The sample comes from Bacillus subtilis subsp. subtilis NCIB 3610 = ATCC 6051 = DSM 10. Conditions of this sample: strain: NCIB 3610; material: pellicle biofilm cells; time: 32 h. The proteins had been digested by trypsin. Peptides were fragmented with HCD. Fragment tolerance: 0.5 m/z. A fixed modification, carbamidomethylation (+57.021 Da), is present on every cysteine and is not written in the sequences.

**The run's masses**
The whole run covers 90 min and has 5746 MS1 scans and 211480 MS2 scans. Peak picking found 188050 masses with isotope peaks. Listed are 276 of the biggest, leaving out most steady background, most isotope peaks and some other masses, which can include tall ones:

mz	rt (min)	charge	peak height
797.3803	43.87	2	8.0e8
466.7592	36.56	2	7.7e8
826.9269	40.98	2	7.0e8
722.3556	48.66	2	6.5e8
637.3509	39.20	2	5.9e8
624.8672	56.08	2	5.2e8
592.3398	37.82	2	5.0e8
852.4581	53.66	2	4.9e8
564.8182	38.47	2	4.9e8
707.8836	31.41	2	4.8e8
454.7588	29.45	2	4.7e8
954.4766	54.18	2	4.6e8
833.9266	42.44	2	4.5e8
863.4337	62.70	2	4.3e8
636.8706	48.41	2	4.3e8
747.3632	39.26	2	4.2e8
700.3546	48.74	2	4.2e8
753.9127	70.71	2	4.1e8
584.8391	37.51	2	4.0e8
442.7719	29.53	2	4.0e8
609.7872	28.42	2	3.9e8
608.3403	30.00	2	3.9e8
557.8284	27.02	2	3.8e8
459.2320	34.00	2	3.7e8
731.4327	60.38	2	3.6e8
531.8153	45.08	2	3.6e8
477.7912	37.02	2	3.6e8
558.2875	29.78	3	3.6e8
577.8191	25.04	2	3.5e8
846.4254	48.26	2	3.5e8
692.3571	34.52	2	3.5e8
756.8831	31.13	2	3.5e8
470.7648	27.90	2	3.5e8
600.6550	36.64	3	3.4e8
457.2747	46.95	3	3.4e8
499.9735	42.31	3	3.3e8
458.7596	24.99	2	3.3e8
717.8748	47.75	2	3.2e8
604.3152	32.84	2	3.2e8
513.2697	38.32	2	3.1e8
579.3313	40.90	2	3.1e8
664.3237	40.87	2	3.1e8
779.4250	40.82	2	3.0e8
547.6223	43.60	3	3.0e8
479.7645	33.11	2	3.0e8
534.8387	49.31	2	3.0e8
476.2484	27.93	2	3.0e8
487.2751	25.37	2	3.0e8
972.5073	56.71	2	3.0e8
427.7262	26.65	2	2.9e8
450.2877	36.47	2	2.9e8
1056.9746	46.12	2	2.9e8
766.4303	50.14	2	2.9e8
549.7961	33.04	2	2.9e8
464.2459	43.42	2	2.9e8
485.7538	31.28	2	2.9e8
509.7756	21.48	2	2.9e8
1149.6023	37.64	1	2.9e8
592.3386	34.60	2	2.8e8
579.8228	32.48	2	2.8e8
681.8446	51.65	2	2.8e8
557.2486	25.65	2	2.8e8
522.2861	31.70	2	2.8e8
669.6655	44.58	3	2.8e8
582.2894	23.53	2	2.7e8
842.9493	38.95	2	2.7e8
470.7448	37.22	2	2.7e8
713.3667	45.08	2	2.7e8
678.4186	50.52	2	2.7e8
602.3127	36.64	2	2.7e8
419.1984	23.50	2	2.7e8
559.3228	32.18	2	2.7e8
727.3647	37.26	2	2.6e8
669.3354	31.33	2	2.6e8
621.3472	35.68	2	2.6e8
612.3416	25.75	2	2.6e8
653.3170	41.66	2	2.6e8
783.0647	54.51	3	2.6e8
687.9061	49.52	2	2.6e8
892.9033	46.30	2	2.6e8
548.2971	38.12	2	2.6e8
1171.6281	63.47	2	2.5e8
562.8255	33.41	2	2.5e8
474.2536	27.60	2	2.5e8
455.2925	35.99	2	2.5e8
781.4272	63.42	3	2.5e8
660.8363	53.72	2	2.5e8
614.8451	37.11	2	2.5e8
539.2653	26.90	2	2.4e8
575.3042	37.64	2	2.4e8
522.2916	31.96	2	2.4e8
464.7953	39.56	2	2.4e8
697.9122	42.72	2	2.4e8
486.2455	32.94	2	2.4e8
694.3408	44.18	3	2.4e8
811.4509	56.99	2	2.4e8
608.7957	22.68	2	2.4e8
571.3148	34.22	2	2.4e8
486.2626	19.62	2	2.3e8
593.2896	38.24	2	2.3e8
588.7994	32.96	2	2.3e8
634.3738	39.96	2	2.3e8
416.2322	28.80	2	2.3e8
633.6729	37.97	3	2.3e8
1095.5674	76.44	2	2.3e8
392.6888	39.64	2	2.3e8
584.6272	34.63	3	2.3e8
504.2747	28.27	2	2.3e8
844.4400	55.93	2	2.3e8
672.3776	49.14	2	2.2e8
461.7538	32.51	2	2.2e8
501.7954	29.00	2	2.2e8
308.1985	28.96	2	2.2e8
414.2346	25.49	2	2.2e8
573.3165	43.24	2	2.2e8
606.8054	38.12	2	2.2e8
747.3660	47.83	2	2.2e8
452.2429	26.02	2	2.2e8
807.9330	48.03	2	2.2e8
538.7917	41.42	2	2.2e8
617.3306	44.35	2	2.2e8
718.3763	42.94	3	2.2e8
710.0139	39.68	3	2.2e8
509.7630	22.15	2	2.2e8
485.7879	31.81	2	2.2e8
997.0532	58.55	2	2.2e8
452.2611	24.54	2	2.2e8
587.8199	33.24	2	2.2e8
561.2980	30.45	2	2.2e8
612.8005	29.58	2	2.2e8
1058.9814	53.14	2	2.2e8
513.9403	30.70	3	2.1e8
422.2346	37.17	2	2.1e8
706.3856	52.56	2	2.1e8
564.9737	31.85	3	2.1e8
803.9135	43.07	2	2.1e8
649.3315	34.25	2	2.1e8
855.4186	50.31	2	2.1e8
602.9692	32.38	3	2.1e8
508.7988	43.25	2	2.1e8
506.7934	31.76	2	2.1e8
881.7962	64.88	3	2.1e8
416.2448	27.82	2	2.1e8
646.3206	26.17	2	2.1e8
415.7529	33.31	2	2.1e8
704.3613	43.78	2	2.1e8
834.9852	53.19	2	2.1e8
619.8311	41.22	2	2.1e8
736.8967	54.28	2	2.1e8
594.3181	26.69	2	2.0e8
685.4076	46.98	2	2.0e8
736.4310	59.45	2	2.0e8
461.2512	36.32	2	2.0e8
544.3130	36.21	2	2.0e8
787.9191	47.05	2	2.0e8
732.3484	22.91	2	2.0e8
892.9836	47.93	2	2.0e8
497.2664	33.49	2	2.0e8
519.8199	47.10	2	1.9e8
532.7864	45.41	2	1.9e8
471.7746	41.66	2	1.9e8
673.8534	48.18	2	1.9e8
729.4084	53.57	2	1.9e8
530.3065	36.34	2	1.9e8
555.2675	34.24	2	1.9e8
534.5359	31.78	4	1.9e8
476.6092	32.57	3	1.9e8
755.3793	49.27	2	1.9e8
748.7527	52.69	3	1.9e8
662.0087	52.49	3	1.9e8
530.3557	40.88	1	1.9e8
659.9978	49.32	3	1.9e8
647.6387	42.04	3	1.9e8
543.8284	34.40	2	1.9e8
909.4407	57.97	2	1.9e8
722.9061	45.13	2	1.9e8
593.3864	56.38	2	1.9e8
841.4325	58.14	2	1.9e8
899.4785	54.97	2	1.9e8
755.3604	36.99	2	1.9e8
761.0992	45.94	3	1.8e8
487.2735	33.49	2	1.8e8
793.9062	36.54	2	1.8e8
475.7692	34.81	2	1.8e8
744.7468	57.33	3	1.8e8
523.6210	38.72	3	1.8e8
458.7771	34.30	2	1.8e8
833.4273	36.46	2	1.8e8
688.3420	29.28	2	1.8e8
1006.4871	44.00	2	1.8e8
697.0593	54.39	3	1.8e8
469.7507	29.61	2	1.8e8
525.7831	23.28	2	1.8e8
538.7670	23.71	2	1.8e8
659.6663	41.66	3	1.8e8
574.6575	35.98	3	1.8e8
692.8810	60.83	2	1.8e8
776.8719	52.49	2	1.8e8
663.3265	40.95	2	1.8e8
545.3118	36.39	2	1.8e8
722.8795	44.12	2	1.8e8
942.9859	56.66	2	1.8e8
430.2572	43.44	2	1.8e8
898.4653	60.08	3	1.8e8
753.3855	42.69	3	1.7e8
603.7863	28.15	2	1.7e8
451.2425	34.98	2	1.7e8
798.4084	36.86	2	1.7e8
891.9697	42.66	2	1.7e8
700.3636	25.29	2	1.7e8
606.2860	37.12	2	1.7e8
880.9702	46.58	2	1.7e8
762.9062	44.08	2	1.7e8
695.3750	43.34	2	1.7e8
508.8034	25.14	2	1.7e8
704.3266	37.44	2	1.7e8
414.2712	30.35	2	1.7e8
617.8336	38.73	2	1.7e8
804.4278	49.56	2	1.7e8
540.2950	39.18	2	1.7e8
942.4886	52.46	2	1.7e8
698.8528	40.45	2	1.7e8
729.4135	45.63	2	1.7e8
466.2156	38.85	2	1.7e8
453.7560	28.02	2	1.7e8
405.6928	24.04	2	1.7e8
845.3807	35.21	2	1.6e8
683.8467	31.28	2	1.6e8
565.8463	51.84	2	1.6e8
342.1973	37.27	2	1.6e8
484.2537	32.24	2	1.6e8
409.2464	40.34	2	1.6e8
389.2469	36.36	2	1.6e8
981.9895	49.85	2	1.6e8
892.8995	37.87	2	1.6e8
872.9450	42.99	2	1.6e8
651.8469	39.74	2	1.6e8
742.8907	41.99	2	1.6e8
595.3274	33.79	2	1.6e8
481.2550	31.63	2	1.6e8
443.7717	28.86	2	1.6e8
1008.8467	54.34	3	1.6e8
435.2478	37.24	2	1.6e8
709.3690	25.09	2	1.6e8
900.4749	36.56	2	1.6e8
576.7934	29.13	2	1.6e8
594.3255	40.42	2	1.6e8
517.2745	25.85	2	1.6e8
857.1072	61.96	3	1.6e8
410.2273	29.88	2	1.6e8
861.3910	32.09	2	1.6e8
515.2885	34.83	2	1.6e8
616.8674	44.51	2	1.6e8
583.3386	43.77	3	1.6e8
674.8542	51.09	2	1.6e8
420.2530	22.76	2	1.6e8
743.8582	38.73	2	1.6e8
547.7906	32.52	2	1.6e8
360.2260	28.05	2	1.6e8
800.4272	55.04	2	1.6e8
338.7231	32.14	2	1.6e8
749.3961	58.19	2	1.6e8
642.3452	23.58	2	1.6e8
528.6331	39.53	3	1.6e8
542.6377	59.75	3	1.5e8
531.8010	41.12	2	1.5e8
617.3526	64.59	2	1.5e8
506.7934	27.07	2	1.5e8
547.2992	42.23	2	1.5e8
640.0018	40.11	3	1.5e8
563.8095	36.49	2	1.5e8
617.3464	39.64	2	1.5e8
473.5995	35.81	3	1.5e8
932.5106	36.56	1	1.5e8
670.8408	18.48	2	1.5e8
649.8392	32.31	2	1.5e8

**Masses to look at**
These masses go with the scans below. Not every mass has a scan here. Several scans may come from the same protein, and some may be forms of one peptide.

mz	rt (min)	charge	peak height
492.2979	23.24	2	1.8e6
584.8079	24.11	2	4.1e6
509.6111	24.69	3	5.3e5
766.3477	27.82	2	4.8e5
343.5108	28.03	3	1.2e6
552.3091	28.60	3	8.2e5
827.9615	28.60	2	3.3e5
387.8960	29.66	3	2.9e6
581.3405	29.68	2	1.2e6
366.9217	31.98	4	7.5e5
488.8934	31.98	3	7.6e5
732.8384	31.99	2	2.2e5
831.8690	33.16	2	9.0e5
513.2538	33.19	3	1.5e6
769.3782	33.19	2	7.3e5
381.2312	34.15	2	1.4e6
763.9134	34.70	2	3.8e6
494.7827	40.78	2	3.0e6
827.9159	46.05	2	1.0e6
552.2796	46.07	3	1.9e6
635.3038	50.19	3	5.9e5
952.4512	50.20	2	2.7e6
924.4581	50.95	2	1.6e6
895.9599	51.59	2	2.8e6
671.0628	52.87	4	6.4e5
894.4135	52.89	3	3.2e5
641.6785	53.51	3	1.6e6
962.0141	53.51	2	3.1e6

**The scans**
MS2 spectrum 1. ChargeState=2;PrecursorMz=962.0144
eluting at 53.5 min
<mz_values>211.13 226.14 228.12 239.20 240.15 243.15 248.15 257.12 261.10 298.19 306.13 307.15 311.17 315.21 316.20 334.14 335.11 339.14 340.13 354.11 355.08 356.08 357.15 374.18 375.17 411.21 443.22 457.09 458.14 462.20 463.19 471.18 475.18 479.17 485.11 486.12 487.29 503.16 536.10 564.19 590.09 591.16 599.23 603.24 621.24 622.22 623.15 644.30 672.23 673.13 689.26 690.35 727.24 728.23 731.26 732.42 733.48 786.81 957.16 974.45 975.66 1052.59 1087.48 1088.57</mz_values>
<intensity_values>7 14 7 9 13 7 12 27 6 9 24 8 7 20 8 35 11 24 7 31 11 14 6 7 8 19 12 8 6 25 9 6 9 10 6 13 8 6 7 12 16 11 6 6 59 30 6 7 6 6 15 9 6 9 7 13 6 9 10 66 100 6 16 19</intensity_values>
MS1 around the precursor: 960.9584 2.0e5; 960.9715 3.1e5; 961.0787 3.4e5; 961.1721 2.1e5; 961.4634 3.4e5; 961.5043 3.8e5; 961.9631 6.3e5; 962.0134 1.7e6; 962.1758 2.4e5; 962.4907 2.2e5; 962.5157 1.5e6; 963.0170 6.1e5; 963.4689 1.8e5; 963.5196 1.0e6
Candidates, best first:
1. FWQQVFLPQQPIYTK	99%
Fragment ions:
ion	m/z
y8+	974.45
y5+	621.24
b2+	334.14
y5+ isotope	622.22
b3+	462.20
a2+	306.13
y3+	411.21
y9+	1087.48
b4+	590.09
b5+	689.26
y6-NH3+	732.42
y2+	248.15
b5+ isotope	690.35
b3+ isotope	463.19
y6-NH3+ isotope	733.48
b5-NH3+	672.23
y5-H2O+	603.24

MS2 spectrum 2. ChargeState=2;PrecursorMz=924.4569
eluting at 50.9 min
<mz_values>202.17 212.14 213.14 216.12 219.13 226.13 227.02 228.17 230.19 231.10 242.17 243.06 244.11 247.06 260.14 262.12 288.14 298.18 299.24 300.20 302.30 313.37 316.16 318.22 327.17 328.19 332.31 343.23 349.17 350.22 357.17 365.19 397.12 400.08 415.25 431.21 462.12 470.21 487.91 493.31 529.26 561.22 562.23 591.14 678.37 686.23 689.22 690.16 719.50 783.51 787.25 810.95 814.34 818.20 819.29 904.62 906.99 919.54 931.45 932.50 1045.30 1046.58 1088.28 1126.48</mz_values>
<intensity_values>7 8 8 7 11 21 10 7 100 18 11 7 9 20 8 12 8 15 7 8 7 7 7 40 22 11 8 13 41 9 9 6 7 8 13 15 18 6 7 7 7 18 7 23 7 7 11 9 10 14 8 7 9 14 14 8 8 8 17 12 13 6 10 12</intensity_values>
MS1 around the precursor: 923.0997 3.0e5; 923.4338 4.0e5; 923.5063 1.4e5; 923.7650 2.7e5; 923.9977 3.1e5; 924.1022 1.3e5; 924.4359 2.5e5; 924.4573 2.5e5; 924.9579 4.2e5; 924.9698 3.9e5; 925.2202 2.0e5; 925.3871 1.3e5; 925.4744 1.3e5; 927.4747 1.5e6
Candidates, best first:
1. TQIGEDCLLEQVISDK	99%
Fragment ions:
ion	m/z
b2+	230.19
y3+	349.17
y4+	462.12
y5+	561.22
y8+	931.45
y7+	818.20
b3+	343.23
y8+ isotope	932.50
y2+	262.12
y6+	689.22
y3+ isotope	350.22
y2-H2O+	244.11
b2-H2O+	212.14
b4+	400.08
b7-NH3+	787.25
a2+	202.17
y5+ isotope	562.23
b5+	529.26

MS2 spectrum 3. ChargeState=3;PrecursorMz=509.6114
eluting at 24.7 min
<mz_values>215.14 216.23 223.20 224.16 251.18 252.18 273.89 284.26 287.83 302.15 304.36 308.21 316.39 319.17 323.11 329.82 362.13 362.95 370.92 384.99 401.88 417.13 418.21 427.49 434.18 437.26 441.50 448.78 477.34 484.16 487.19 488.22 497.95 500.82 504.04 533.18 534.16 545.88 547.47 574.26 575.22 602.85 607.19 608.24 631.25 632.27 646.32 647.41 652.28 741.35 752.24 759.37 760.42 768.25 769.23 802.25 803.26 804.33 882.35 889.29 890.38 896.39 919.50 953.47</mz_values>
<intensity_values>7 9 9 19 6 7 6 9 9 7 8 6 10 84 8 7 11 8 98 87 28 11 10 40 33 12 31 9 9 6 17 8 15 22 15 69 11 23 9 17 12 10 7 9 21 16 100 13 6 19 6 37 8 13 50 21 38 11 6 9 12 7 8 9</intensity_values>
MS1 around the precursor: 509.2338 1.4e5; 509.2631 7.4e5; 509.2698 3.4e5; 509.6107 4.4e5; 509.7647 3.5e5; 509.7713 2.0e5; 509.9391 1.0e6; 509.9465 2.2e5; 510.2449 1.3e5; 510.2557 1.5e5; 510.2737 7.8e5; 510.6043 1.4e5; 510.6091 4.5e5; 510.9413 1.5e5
Candidates, best first:
1. ATEAAGTAEQPLVLR	90%
Fragment ions:
ion	m/z
y7++	427.49
b9++	401.88
b9+	802.25
b3+	302.15

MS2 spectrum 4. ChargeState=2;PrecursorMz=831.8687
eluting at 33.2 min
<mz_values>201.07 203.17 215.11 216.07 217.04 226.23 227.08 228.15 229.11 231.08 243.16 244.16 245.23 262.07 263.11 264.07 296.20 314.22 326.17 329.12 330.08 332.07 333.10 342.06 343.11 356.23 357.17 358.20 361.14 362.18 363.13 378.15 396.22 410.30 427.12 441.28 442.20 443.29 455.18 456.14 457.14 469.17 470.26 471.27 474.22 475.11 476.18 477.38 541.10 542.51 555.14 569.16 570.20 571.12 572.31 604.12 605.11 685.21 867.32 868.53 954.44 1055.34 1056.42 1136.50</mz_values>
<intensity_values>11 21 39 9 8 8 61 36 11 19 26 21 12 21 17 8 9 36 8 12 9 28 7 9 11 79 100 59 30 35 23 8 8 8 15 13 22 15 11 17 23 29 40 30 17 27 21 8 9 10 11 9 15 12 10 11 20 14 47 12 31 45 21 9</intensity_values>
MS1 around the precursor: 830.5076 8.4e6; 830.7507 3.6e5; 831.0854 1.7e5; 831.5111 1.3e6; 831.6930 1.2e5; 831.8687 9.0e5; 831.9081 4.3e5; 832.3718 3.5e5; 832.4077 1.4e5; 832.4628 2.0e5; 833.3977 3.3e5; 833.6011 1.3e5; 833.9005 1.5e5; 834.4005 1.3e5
Candidates, best first:
1. MVTLYTSPSCTSCR	85%
2. another sequence or form	15%
Fragment ions:
ion	m/z
y7+	867.32
y9+	1055.34
b3-H2O+	314.22
y8+	954.44
b3+	332.07
y9+ isotope	1056.42
a2+	203.17
b2+	231.08
b4-H2O+	427.12

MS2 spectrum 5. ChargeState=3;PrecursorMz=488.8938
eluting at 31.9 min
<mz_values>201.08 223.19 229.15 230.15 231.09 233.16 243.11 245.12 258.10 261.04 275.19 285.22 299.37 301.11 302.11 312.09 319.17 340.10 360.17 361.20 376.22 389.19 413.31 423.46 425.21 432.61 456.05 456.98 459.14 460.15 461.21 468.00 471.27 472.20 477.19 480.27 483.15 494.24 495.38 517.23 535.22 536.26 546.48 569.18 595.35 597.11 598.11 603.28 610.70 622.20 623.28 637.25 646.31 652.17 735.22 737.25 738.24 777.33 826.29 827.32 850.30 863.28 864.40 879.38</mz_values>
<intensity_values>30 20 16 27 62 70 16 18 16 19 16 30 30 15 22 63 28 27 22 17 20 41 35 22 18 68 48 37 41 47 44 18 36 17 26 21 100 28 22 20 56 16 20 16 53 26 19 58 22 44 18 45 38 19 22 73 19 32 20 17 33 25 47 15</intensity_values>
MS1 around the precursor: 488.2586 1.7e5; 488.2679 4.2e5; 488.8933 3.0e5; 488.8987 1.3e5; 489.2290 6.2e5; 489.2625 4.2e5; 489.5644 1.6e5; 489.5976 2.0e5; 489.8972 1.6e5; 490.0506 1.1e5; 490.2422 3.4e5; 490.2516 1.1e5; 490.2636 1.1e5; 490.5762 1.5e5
Candidates, best first:
1. QFSDHLDYFHR	99%
Fragment ions:
ion	m/z
p-H2O+++	483.15
y5+	737.25
y2+	312.09
y9++	595.35
y4+	622.20
y3+	459.14
y6+	850.30
y7++	494.24
y3++	230.15
b5-H2O+	597.11
y5+ isotope	738.24
y4+ isotope	623.28

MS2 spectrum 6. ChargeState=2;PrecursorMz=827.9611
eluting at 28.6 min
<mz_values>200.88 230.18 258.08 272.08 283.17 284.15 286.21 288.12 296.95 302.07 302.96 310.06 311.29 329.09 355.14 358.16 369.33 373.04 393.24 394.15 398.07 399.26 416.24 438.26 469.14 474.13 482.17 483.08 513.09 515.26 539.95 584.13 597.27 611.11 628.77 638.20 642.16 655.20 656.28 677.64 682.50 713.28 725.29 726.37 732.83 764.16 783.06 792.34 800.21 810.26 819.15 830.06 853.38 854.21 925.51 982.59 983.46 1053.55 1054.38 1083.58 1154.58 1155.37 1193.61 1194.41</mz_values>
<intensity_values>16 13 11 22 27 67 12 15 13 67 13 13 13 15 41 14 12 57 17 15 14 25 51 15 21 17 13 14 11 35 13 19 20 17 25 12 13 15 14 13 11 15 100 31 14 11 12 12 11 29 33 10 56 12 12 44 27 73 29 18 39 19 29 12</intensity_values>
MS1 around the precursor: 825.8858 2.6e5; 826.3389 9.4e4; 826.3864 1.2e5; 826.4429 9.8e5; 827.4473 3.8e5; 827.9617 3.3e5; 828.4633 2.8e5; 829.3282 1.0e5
Candidates, best first:
1. ATEAAGTAEQPLVLRK	99%
Fragment ions:
ion	m/z
y6+	725.29
y9+	1053.55
b3+	302.07
b4+	373.04
y7+	853.38
y3+	416.24
y8+	982.59
b4-H2O+	355.14
y10+	1154.58
y4+	515.26
p-H2O++	819.15
y6+ isotope	726.37
y9+ isotope	1054.38
y11-H2O+	1193.61
y8+ isotope	983.46
b7-H2O+	584.13
b8-H2O+	655.20
b6-H2O+	483.08
y7+ isotope	854.21
y15++	792.34

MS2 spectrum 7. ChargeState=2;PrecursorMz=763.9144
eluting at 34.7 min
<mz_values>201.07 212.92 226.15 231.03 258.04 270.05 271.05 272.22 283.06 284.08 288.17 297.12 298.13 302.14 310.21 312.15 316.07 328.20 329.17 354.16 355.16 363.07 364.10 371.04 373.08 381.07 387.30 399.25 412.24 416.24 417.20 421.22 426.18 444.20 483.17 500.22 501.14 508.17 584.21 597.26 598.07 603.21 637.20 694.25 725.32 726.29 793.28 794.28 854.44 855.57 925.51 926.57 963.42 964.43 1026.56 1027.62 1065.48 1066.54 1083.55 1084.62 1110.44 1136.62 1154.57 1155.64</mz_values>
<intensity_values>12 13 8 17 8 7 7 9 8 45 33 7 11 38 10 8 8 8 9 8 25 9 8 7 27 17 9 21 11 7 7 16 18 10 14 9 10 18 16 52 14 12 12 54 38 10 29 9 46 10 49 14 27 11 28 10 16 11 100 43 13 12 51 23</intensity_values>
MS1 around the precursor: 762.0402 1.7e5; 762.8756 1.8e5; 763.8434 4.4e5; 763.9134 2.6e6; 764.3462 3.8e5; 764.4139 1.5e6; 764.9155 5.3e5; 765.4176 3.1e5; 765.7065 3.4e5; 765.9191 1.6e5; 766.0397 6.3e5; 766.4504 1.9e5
Relative to scan 6, this peptide measures about 128.09 Da lighter. The peaks in common include scan 6's b3+ and b4+. Shifted by that mass: that scan's y3+ to 288.17 (y2+ here), y4+ to 387.30 (y3+ here), y6+ to 597.26 (y5+ here), y7+ to 725.32 (y6+ here), y8+ to 854.44 (y7+ here).
Candidates, best first:
1. ATEAAGTAEQPLVLR	98%
Fragment ions:
ion	m/z
y10+	1083.55
y5+	597.26
y11+	1154.57
y8+	925.51
y7+	854.44
b3-H2O+	284.08
y10+ isotope	1084.62
y6+	725.32
b3+	302.14
y2+	288.17
y9+	1026.56
b4+	373.08
b4-H2O+	355.16
y11+ isotope	1155.64
b5-H2O+	426.18
b7-H2O+	584.21
b6-H2O+	483.17
y5+ isotope	598.07
y8+ isotope	926.57
y11-H2O+	1136.62
y9+ isotope	1027.62
y6+ isotope	726.29
y7+ isotope	855.57
b5+	444.20
b6+	501.14
y3+	387.30
y4+	500.22
y2-NH3+	271.05
y2-H2O+	270.05
a5+	416.24

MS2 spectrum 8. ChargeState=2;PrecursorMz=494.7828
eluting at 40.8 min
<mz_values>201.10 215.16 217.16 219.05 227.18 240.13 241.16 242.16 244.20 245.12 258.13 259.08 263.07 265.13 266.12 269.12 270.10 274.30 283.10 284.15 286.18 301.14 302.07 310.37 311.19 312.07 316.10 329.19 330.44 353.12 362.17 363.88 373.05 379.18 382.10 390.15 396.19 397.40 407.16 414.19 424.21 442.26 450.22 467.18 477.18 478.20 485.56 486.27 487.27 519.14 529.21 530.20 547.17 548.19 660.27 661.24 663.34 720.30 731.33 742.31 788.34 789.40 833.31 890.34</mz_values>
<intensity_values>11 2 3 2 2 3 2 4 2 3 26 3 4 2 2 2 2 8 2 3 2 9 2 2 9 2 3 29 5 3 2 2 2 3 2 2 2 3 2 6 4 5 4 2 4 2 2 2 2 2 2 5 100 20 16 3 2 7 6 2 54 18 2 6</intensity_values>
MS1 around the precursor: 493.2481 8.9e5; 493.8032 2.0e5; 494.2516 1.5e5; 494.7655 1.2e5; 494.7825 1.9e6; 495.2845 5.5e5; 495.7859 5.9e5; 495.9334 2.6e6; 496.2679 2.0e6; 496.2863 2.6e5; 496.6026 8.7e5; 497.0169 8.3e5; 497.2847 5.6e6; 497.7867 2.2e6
Candidates, best first:
1. SLGAIPFAGR	99%
Fragment ions:
ion	m/z
y5+	547.17
y8+	788.34
b4+	329.19
b3+	258.13
y5+ isotope	548.19
y8+ isotope	789.40
y6+	660.27
b2+	201.10
b4-H2O+	311.19
a4+	301.14
y5++	274.30
y7+	731.33
y5-NH3+	530.20
b5+	442.26
b5-H2O+	424.21
y4+	450.22
b3-H2O+	240.13
y6+ isotope	661.24

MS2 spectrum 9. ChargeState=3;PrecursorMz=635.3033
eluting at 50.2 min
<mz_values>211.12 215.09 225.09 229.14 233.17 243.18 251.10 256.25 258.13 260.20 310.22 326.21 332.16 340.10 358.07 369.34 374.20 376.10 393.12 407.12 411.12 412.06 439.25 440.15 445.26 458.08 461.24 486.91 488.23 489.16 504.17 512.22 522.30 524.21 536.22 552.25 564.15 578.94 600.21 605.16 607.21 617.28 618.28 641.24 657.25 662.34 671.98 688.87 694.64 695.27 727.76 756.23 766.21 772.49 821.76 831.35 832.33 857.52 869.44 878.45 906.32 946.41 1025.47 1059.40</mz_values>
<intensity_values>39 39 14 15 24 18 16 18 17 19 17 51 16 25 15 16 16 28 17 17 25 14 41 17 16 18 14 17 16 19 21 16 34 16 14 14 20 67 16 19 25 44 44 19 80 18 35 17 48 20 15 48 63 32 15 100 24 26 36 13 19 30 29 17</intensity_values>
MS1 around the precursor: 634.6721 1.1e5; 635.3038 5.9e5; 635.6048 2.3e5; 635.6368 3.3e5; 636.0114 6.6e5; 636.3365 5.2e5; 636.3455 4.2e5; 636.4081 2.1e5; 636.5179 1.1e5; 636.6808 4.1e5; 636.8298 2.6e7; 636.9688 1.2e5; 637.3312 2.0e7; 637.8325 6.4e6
Candidates, best first:
1. MFNNQMLGVIDETTYK	99%
Fragment ions:
ion	m/z
b6+	766.21
y6+	756.23
y7+	869.44
y9+	1025.47
b3-NH3+	376.10
a5+	607.21
y3+	411.12
b4-H2O+	489.16
y5+	641.24
b3+	393.12
y2+	310.22
y4+	512.22
a2+	251.10

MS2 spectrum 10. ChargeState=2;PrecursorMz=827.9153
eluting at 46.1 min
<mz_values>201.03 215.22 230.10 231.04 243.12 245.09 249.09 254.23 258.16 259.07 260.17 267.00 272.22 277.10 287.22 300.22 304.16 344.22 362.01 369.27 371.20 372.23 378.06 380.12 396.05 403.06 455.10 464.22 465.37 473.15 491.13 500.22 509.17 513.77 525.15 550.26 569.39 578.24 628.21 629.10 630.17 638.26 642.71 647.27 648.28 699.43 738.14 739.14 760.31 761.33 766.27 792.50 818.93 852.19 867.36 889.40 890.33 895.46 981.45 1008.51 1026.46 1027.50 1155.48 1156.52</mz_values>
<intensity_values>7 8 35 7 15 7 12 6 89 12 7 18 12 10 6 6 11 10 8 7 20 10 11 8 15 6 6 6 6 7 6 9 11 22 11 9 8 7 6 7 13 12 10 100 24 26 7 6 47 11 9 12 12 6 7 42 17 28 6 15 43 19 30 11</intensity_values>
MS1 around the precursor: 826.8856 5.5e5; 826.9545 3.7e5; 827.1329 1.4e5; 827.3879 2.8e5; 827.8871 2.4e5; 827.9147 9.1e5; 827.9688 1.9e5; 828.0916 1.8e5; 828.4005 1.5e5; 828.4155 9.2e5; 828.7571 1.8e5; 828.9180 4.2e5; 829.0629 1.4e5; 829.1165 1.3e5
Candidates, best first:
1. AWLEEHEIPFVER	99%
Fragment ions:
ion	m/z
y5+	647.27
b2+	258.16
y6+	760.31
y8+	1026.46
y7+	889.40
a2+	230.10
y9+	1155.48
b7+	895.46
y11++	699.43
y5+ isotope	648.28
y8++	513.77
b3+	371.20
y8+ isotope	1027.50
y7+ isotope	890.33
b8+	1008.51
y5-NH3+	630.17
p-H2O++	818.93
y12++	792.50
y9+ isotope	1156.52
y6+ isotope	761.33
y2+	304.16
y10++	642.71
b4+	500.22
y4+	550.26
b6+	766.27
a7+	867.36
y9++	578.24
b5+	629.10
y3+	403.06
y2-NH3+	287.22

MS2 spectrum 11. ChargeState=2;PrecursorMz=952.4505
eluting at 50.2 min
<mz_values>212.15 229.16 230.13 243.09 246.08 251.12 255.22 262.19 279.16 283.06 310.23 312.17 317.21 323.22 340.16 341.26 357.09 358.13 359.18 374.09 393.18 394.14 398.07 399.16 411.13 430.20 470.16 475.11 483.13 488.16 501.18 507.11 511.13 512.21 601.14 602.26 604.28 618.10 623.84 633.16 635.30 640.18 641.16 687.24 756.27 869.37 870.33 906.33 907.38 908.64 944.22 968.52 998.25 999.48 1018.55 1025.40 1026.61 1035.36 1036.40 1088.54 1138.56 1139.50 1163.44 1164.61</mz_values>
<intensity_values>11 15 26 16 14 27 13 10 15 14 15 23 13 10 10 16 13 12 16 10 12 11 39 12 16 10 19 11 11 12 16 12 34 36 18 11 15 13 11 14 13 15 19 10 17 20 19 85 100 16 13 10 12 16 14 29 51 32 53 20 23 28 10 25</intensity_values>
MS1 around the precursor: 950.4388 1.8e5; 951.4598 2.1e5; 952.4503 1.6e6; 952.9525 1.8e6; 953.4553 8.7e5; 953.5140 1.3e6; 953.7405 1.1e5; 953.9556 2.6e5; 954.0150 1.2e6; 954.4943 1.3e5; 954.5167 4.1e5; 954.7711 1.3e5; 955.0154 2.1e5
The same neutral mass as scan 9, at another charge and at about the same time. The peaks in common include scan 9's y2+, y3+, y4+, y5+, y6+, y7+ and y9+.
Candidates, best first:
1. MFNNQMLGVIDETTYK	99%
Fragment ions:
ion	m/z
y4+	512.21
b9+	1035.36
y9+	1025.40
a2+	251.12
y10+	1138.56
y7+	869.37
y5+	641.16
y6+	756.27
y3+	411.13
y2+	310.23
b2+	279.16
b5+ or y11++	635.30
b5-NH3+	618.10
b3+ or y3-H2O+	393.18
b4+	507.11
y8+	968.52

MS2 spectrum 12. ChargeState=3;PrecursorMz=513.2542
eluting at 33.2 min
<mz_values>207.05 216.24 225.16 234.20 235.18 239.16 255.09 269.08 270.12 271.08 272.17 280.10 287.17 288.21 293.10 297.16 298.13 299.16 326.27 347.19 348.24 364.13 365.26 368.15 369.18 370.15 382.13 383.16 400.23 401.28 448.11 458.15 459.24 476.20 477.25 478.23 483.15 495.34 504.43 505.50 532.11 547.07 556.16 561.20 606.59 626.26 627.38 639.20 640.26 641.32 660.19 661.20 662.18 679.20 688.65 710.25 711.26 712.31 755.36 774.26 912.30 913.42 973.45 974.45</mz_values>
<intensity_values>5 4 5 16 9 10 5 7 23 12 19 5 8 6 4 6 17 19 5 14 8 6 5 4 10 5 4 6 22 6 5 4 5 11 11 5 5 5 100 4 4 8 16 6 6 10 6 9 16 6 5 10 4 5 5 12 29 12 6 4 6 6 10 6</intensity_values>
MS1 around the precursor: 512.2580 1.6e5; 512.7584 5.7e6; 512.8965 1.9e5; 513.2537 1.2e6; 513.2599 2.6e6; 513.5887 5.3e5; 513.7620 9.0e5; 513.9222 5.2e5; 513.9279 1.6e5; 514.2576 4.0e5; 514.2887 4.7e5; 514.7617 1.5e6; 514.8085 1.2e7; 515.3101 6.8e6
Candidates, best first:
1. YYTHSMELIQPR	99%
Fragment ions:
ion	m/z
b8-H2O++	504.43
y3+	400.23
y2+	272.17
a2+	299.16
y9++	556.16
y6-H2O++	369.18
y5+	626.26
y8+	973.45
b7+	912.30
y8+ isotope	974.45
y6+	755.36
y3+ isotope	401.28
y2-NH3+	255.09

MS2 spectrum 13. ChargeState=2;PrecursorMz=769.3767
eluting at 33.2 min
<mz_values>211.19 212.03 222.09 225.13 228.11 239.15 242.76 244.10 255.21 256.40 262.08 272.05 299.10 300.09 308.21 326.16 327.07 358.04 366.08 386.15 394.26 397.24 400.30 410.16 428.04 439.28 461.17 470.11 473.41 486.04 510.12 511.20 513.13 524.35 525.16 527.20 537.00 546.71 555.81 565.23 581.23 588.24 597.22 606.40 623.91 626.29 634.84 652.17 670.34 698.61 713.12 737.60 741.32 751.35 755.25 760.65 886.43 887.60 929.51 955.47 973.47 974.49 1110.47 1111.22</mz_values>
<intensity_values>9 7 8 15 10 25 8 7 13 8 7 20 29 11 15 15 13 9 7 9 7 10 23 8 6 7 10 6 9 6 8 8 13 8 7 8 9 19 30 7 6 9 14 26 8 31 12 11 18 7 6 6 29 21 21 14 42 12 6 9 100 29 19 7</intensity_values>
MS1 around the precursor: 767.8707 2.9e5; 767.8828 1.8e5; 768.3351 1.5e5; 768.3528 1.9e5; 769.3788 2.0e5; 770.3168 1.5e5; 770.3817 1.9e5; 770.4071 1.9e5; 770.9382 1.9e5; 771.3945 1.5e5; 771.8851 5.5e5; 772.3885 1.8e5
The same neutral mass as scan 12, at another charge and at about the same time. The peaks in common include that scan's y2+, y5+, y6+, y8+ and y9++.
Candidates, best first:
1. YYTHSMELIQPR	99%
Fragment ions:
ion	m/z
y8+	973.47
y7+	886.43
y5+	626.29
y9++	555.81
y8+ isotope	974.49
a2+	299.10
y10++	606.40
y6+	755.25
y2+	272.05
y9+	1110.47
y4+	513.13
b2+	327.07
y7+ isotope	887.60
b5+	652.17
b3-H2O+	410.16
b4+	565.23
b3+	428.04

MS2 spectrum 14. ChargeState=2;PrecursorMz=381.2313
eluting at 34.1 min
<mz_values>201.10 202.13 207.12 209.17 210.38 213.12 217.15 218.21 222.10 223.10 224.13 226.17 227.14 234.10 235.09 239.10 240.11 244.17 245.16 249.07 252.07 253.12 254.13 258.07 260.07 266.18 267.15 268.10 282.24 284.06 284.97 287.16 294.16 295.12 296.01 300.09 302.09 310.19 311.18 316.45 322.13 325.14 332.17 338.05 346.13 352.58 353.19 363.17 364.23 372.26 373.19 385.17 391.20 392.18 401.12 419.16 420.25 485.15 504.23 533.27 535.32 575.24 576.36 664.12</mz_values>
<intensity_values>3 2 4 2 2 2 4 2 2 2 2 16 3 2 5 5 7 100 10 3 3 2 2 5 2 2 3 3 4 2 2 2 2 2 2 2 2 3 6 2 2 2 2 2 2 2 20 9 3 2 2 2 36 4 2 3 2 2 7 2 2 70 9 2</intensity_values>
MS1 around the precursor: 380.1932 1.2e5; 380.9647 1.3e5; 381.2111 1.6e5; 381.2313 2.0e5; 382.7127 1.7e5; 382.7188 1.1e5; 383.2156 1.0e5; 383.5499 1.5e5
Candidates, best first:
1. SVAIFPK	98%
Fragment ions:
ion	m/z
y2+	244.17
y5+	575.24
y3+	391.20
b4-H2O+	353.19
y2-H2O+	226.17
y5+ isotope	576.36
y4+	504.23
b3-H2O+	240.11
b3+	258.07
y3+ isotope	392.18

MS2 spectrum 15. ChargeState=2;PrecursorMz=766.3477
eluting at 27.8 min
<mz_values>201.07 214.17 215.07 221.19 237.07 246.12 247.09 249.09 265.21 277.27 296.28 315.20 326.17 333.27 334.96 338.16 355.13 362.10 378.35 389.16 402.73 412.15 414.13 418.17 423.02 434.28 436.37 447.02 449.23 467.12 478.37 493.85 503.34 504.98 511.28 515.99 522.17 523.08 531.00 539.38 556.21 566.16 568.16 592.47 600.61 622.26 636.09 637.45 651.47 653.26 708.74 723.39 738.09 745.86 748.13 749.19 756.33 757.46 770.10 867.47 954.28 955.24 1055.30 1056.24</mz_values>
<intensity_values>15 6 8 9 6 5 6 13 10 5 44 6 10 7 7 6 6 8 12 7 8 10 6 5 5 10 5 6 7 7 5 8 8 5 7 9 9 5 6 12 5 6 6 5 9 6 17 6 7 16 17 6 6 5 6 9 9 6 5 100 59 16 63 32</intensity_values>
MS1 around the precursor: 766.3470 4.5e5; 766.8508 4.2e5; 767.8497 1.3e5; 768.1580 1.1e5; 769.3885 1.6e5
Relative to scan 4, the neutral mass is about 131.04 Da lighter. Recurring here: scan 4's y7+, y8+ and y9+. Shifted by that mass: scan 4's b3+ to 201.07 (b2+ here).
Candidates, best first:
1. VTLYTSPSCTSCR	99%
Fragment ions:
ion	m/z
y7+	867.47
y9+	1055.30
y8+	954.28
b3-H2O+	296.28
y9+ isotope	1056.24
y8+ isotope	955.24
b2+	201.07
y7++	434.28
a4+	449.23
y2+	334.96
y6+	770.10

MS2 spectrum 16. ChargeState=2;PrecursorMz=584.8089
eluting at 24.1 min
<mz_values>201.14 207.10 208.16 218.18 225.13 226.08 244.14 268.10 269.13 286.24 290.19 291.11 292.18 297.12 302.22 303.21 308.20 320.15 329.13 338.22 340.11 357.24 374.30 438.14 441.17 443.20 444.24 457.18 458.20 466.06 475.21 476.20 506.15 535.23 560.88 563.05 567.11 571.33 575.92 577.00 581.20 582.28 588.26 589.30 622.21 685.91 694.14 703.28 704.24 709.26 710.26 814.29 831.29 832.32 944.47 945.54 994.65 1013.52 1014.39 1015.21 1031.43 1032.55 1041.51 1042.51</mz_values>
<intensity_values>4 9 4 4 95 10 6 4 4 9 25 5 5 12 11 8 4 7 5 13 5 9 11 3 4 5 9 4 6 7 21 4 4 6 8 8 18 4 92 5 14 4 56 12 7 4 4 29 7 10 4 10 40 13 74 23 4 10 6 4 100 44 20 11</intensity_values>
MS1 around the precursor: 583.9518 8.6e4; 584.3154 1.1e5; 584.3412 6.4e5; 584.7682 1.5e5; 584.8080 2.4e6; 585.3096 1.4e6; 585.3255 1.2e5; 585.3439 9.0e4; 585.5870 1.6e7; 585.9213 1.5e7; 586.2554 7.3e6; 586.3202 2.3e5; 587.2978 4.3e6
Candidates, best first:
1. HSLQDLTAQR	99%
Fragment ions:
ion	m/z
y9+	1031.43
b2+	225.13
p-H2O++	575.92
y8+	944.47
y5+	588.26
y9+ isotope	1032.55
y7+	831.29
y6+	703.28
y8+ isotope	945.54
y4+	475.21
b5+	581.20
b3+	338.22
y7+ isotope	832.32
y5+ isotope	589.30
y3+	374.30
y9-H2O+	1013.52
y7-NH3+	814.29
y3-NH3+	357.24
b2-H2O+	207.10
b5-H2O+	563.05
b4+	466.06
y6+ isotope	704.24
b3-H2O+	320.15
y4-NH3+	458.20
y4+ isotope	476.20
y4-H2O+	457.18
b6+	694.14
b5+ isotope	582.28
y5-NH3+	571.33
a4+	438.14

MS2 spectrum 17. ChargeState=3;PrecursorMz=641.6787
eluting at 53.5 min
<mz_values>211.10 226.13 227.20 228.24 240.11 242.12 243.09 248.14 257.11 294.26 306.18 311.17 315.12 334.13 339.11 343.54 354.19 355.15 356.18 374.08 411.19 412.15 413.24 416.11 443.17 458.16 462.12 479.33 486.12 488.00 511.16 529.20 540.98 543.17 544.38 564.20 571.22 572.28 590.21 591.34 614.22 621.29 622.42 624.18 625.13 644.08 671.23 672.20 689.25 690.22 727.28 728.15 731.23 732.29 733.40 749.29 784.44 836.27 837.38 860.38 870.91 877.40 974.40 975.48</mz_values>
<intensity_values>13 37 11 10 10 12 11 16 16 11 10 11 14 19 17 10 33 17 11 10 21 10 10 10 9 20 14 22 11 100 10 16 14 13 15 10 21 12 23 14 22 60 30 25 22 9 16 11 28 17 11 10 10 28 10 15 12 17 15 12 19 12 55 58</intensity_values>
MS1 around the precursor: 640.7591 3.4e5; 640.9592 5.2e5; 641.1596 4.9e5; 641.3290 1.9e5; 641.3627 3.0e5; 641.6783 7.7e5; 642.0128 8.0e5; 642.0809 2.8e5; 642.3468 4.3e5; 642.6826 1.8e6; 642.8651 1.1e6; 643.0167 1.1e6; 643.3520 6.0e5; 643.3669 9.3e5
Same neutral mass as scan 1, at another charge and at about the same time. The peaks in common include scan 1's b2+, b3+, b4+, b5+, y2+, y3+, y5+ and y8+.
Candidates, best first:
1. FWQQVFLPQQPIYTK	99%
Fragment ions:
ion	m/z
y8++	488.00
y5+	621.29
y8+	974.40
y5+ isotope	622.42
y6-NH3+	732.29
b5+	689.25
b4+	590.21
y3+	411.19
b2+	334.13
b6+	836.27
y2+	248.14
b5-H2O+	671.23
y9++	544.38
y6+	749.29
b3+	462.12
y7+	877.40
y6-NH3+ isotope	733.40

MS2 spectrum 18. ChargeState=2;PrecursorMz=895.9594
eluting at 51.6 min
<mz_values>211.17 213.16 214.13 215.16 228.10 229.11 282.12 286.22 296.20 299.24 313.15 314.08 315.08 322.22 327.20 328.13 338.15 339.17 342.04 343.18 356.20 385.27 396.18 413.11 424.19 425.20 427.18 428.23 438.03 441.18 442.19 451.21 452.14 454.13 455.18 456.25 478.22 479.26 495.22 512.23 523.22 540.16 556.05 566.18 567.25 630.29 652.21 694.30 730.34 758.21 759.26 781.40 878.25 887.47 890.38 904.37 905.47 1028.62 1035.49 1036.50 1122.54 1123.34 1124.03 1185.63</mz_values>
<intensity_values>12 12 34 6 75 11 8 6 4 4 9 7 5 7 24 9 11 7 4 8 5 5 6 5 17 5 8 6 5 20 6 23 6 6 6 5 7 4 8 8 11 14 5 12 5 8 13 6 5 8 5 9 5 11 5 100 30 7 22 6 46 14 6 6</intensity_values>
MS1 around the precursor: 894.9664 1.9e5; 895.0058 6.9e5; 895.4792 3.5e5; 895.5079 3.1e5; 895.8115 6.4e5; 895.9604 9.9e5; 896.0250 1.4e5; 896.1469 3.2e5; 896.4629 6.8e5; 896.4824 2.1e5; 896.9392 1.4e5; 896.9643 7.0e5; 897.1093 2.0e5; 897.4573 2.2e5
Candidates, best first:
1. LNVNVESMPLQDLYR	99%
Fragment ions:
ion	m/z
y7+	904.37
b2+	228.10
y9+	1122.54
y7+ isotope	905.47
b3+	327.20
y3+	451.21
y8+	1035.49
b4+	441.18
b4-NH3+	424.19
b5+	540.16
y9+ isotope	1123.34
b6-NH3+	652.21
b2-NH3+	211.17
y4+	566.18
b5-NH3+	523.22
y2+	338.15
a5+	512.23
y5+	694.30
b4+ isotope	442.19
y3+ isotope	452.14
y8+ isotope	1036.50
y4+ isotope	567.25
b4-NH3+ isotope	425.20
a3+	299.24

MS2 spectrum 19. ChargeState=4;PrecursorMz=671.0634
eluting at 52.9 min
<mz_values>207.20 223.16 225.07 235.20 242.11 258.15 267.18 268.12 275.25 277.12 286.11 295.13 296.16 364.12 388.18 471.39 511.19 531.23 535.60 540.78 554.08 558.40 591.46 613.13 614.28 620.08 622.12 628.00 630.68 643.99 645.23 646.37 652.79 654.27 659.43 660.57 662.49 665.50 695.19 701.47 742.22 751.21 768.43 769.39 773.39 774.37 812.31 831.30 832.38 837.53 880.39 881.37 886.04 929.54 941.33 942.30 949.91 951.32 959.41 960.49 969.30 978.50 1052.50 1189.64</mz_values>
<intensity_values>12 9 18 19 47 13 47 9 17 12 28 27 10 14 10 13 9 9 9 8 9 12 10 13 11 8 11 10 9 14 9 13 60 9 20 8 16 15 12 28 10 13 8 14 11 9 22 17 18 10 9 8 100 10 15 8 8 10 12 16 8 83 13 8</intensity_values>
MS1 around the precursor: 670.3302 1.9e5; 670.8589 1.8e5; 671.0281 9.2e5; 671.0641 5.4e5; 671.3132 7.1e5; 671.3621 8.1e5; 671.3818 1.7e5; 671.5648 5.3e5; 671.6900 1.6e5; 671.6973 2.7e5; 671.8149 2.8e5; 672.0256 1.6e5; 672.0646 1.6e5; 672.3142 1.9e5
Candidates, best first:
1. DGLFFFPSPHLHHEYDEFGSFR	99%
Fragment ions:
ion	m/z
y14++	886.04
y16+++	652.79
b3+	286.11
b14++ or y20-H2O+++	831.30
y10++	643.99
y5+	613.13
a3+	258.15
y6+	742.22
y15++	929.54
y13++	837.53

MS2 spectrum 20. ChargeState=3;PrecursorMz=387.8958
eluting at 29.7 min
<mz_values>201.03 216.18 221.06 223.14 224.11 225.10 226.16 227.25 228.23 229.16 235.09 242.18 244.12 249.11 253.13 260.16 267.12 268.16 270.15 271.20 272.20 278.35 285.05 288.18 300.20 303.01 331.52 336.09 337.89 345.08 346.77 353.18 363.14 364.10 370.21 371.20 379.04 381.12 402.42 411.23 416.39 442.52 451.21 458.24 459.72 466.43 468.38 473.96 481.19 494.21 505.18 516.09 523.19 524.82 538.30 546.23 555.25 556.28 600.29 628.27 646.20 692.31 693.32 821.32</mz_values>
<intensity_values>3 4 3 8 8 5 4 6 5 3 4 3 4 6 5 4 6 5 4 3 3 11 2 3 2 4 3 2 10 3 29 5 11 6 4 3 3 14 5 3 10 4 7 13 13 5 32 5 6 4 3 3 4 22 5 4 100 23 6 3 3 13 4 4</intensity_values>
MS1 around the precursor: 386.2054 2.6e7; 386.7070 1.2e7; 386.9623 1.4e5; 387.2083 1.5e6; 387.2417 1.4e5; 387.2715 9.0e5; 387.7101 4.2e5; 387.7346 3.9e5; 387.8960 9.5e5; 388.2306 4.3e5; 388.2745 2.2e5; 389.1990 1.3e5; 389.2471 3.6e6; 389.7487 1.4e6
Candidates, best first:
1. LINEHPGLLR	99%
Fragment ions:
ion	m/z
y5+	555.25
y8++	468.38
y6++	346.77
y5+ isotope	556.28
y9++	524.82
b7++	381.12
y8-NH3++ or y8-H2O++	459.72
y6+	692.31
y4+	458.24
y5++	278.35
y7+	821.32
y6+ isotope	693.32
y2+	288.18

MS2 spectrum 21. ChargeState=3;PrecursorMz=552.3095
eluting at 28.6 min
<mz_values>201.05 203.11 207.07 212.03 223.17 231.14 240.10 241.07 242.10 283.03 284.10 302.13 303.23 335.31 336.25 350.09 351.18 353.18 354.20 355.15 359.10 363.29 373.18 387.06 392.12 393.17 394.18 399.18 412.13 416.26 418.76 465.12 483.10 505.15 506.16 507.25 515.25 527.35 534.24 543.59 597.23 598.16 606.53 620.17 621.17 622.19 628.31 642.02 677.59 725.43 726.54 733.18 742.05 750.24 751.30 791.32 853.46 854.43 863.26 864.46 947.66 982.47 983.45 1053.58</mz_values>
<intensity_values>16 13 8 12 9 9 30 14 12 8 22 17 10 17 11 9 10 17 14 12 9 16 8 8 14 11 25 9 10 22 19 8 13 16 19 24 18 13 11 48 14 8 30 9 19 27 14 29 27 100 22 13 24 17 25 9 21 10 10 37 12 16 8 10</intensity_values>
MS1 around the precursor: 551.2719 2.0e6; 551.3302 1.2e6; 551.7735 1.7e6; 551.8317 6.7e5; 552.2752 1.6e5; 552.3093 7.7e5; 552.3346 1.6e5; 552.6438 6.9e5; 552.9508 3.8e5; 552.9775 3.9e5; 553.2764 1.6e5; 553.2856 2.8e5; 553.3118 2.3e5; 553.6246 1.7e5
Same neutral mass as scan 6, at another charge and at about the same time. Shared peaks include scan 6's b3+, b4+, y3+, y4+, y6+, y7+, y8+ and y9+.
Candidates, best first:
1. ATEAAGTAEQPLVLRK	99%
Fragment ions:
ion	m/z
y6+	725.43
y11++	606.53
y12++	642.02
y13++	677.59
y14++	742.05
y6+ isotope	726.54
b3-H2O+	284.10
y3+	416.26
y7+	853.46
y4+	515.25
b3+	302.13
y8+	982.47
y5+	628.31
y9++	527.35
y9+	1053.58
y7+ isotope	854.43
b13++	620.17
b4+	373.18
y8+ isotope	983.45

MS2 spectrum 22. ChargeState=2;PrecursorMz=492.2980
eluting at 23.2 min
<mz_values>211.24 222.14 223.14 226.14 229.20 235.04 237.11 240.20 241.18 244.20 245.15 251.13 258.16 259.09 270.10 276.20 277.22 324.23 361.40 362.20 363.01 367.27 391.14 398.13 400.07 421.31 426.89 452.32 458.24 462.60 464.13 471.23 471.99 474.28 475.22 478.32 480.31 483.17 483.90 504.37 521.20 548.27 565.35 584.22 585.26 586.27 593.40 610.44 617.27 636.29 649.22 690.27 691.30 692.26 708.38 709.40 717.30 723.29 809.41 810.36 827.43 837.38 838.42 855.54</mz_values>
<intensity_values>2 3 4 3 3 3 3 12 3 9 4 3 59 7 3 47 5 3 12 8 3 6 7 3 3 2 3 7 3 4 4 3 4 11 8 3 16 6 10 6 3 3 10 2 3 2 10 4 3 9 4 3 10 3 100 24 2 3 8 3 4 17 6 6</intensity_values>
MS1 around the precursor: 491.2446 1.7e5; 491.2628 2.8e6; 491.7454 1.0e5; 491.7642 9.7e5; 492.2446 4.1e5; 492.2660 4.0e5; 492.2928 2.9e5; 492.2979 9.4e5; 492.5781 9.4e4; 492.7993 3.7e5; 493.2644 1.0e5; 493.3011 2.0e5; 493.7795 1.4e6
Candidates, best first:
1. RPIIIDEK	99%
Fragment ions:
ion	m/z
b6+	708.38
y2-H2O+	258.16
y2+	276.20
b6+ isotope	709.40
b7+	837.38
b4+	480.31
b6-NH3+	691.30
b5+	593.40
y7-H2O+ or a7+	809.41
y3+	391.14
a4+	452.32
b3+	367.27
b7+ isotope	838.42
y7+	827.43
b6-NH3+ isotope	692.26
y5+	617.27
b2-NH3+	237.11
a2+	226.14

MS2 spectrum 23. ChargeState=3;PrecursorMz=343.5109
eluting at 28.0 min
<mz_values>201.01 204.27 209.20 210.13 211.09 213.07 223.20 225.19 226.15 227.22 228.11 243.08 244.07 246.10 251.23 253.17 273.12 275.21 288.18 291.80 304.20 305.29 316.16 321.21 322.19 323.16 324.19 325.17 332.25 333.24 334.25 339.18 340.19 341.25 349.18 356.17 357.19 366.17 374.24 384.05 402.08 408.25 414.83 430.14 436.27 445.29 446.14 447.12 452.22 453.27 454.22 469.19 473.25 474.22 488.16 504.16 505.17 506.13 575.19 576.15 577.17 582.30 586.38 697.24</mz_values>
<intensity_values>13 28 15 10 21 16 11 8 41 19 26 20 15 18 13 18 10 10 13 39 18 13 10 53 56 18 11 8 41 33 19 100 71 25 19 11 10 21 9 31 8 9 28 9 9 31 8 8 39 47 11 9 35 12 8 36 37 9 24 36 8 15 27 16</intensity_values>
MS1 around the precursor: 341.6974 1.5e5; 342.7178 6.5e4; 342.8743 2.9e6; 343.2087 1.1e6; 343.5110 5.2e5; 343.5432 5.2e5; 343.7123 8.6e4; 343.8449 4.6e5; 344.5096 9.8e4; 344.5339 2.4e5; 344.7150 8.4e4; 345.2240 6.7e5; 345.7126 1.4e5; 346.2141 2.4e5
Candidates, best first:
1. SLMDHLGAGK	75%
2. another sequence or form	25%
Fragment ions:
ion	m/z
y4+ or b3+	332.25
y6++	291.80
y5+	445.29
y2+	204.27
y8++	414.83
y7++ or b6++	349.18
a3+	304.20
y7+ or b6+	697.24
y6+	582.30
y5++	223.20
y3+	275.21
y5+ isotope	446.14

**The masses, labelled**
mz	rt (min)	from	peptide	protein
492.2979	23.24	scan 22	RPIIIDEK	spx
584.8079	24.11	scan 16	HSLQDLTAQR	glgD
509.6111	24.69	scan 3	ATEAAGTAEQPLVLR	glgD
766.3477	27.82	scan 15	VTLYTSPSCTSCR	spx
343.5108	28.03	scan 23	SLMDHLGAGK (uncertain)	glgD, if the peptide is right
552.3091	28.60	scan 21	ATEAAGTAEQPLVLRK	glgD
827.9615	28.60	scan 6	ATEAAGTAEQPLVLRK	glgD
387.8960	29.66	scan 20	LINEHPGLLR	spx
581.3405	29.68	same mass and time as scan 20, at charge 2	LINEHPGLLR	spx
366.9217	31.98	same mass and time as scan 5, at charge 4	QFSDHLDYFHR	glgD
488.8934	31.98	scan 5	QFSDHLDYFHR	glgD
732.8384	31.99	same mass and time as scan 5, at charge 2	QFSDHLDYFHR	glgD
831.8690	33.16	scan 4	MVTLYTSPSCTSCR	spx
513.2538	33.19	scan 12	YYTHSMELIQPR	glgD
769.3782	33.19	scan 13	YYTHSMELIQPR	glgD
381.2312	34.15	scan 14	SVAIFPK	glgD
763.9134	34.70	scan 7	ATEAAGTAEQPLVLR	glgD
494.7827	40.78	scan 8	SLGAIPFAGR	glgD
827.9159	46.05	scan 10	AWLEEHEIPFVER	spx
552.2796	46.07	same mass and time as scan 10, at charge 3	AWLEEHEIPFVER	spx
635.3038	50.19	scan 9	MFNNQMLGVIDETTYK	glgD
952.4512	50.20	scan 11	MFNNQMLGVIDETTYK	glgD
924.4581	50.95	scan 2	TQIGEDCLLEQVISDK	glgD
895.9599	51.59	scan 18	LNVNVESMPLQDLYR	spx
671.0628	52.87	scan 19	DGLFFFPSPHLHHEYDEFGSFR	glgD
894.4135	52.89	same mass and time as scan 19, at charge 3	DGLFFFPSPHLHHEYDEFGSFR	glgD
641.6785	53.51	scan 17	FWQQVFLPQQPIYTK	glgD
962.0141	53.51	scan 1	FWQQVFLPQQPIYTK	glgD

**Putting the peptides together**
- Scans 1, 2, 3, 5, 6, 7, 8, 9, 11, 12, 13, 14, 16, 17, 19 and 21: 11 peptides of Glycogen biosynthesis protein GlgD (glgD, P39124). These scans cover residues 1-36, 54-60, 83-115, 214-240, 296-311 and 318-333 of its 343 residues. Scan 23 may belong here too.
- Scans 4, 10, 15, 18, 20 and 22: 6 peptides of Global transcriptional regulator Spx (spx, O31602). These scans cover residues 1-14, 18-30 and 67-99 of its 131 residues.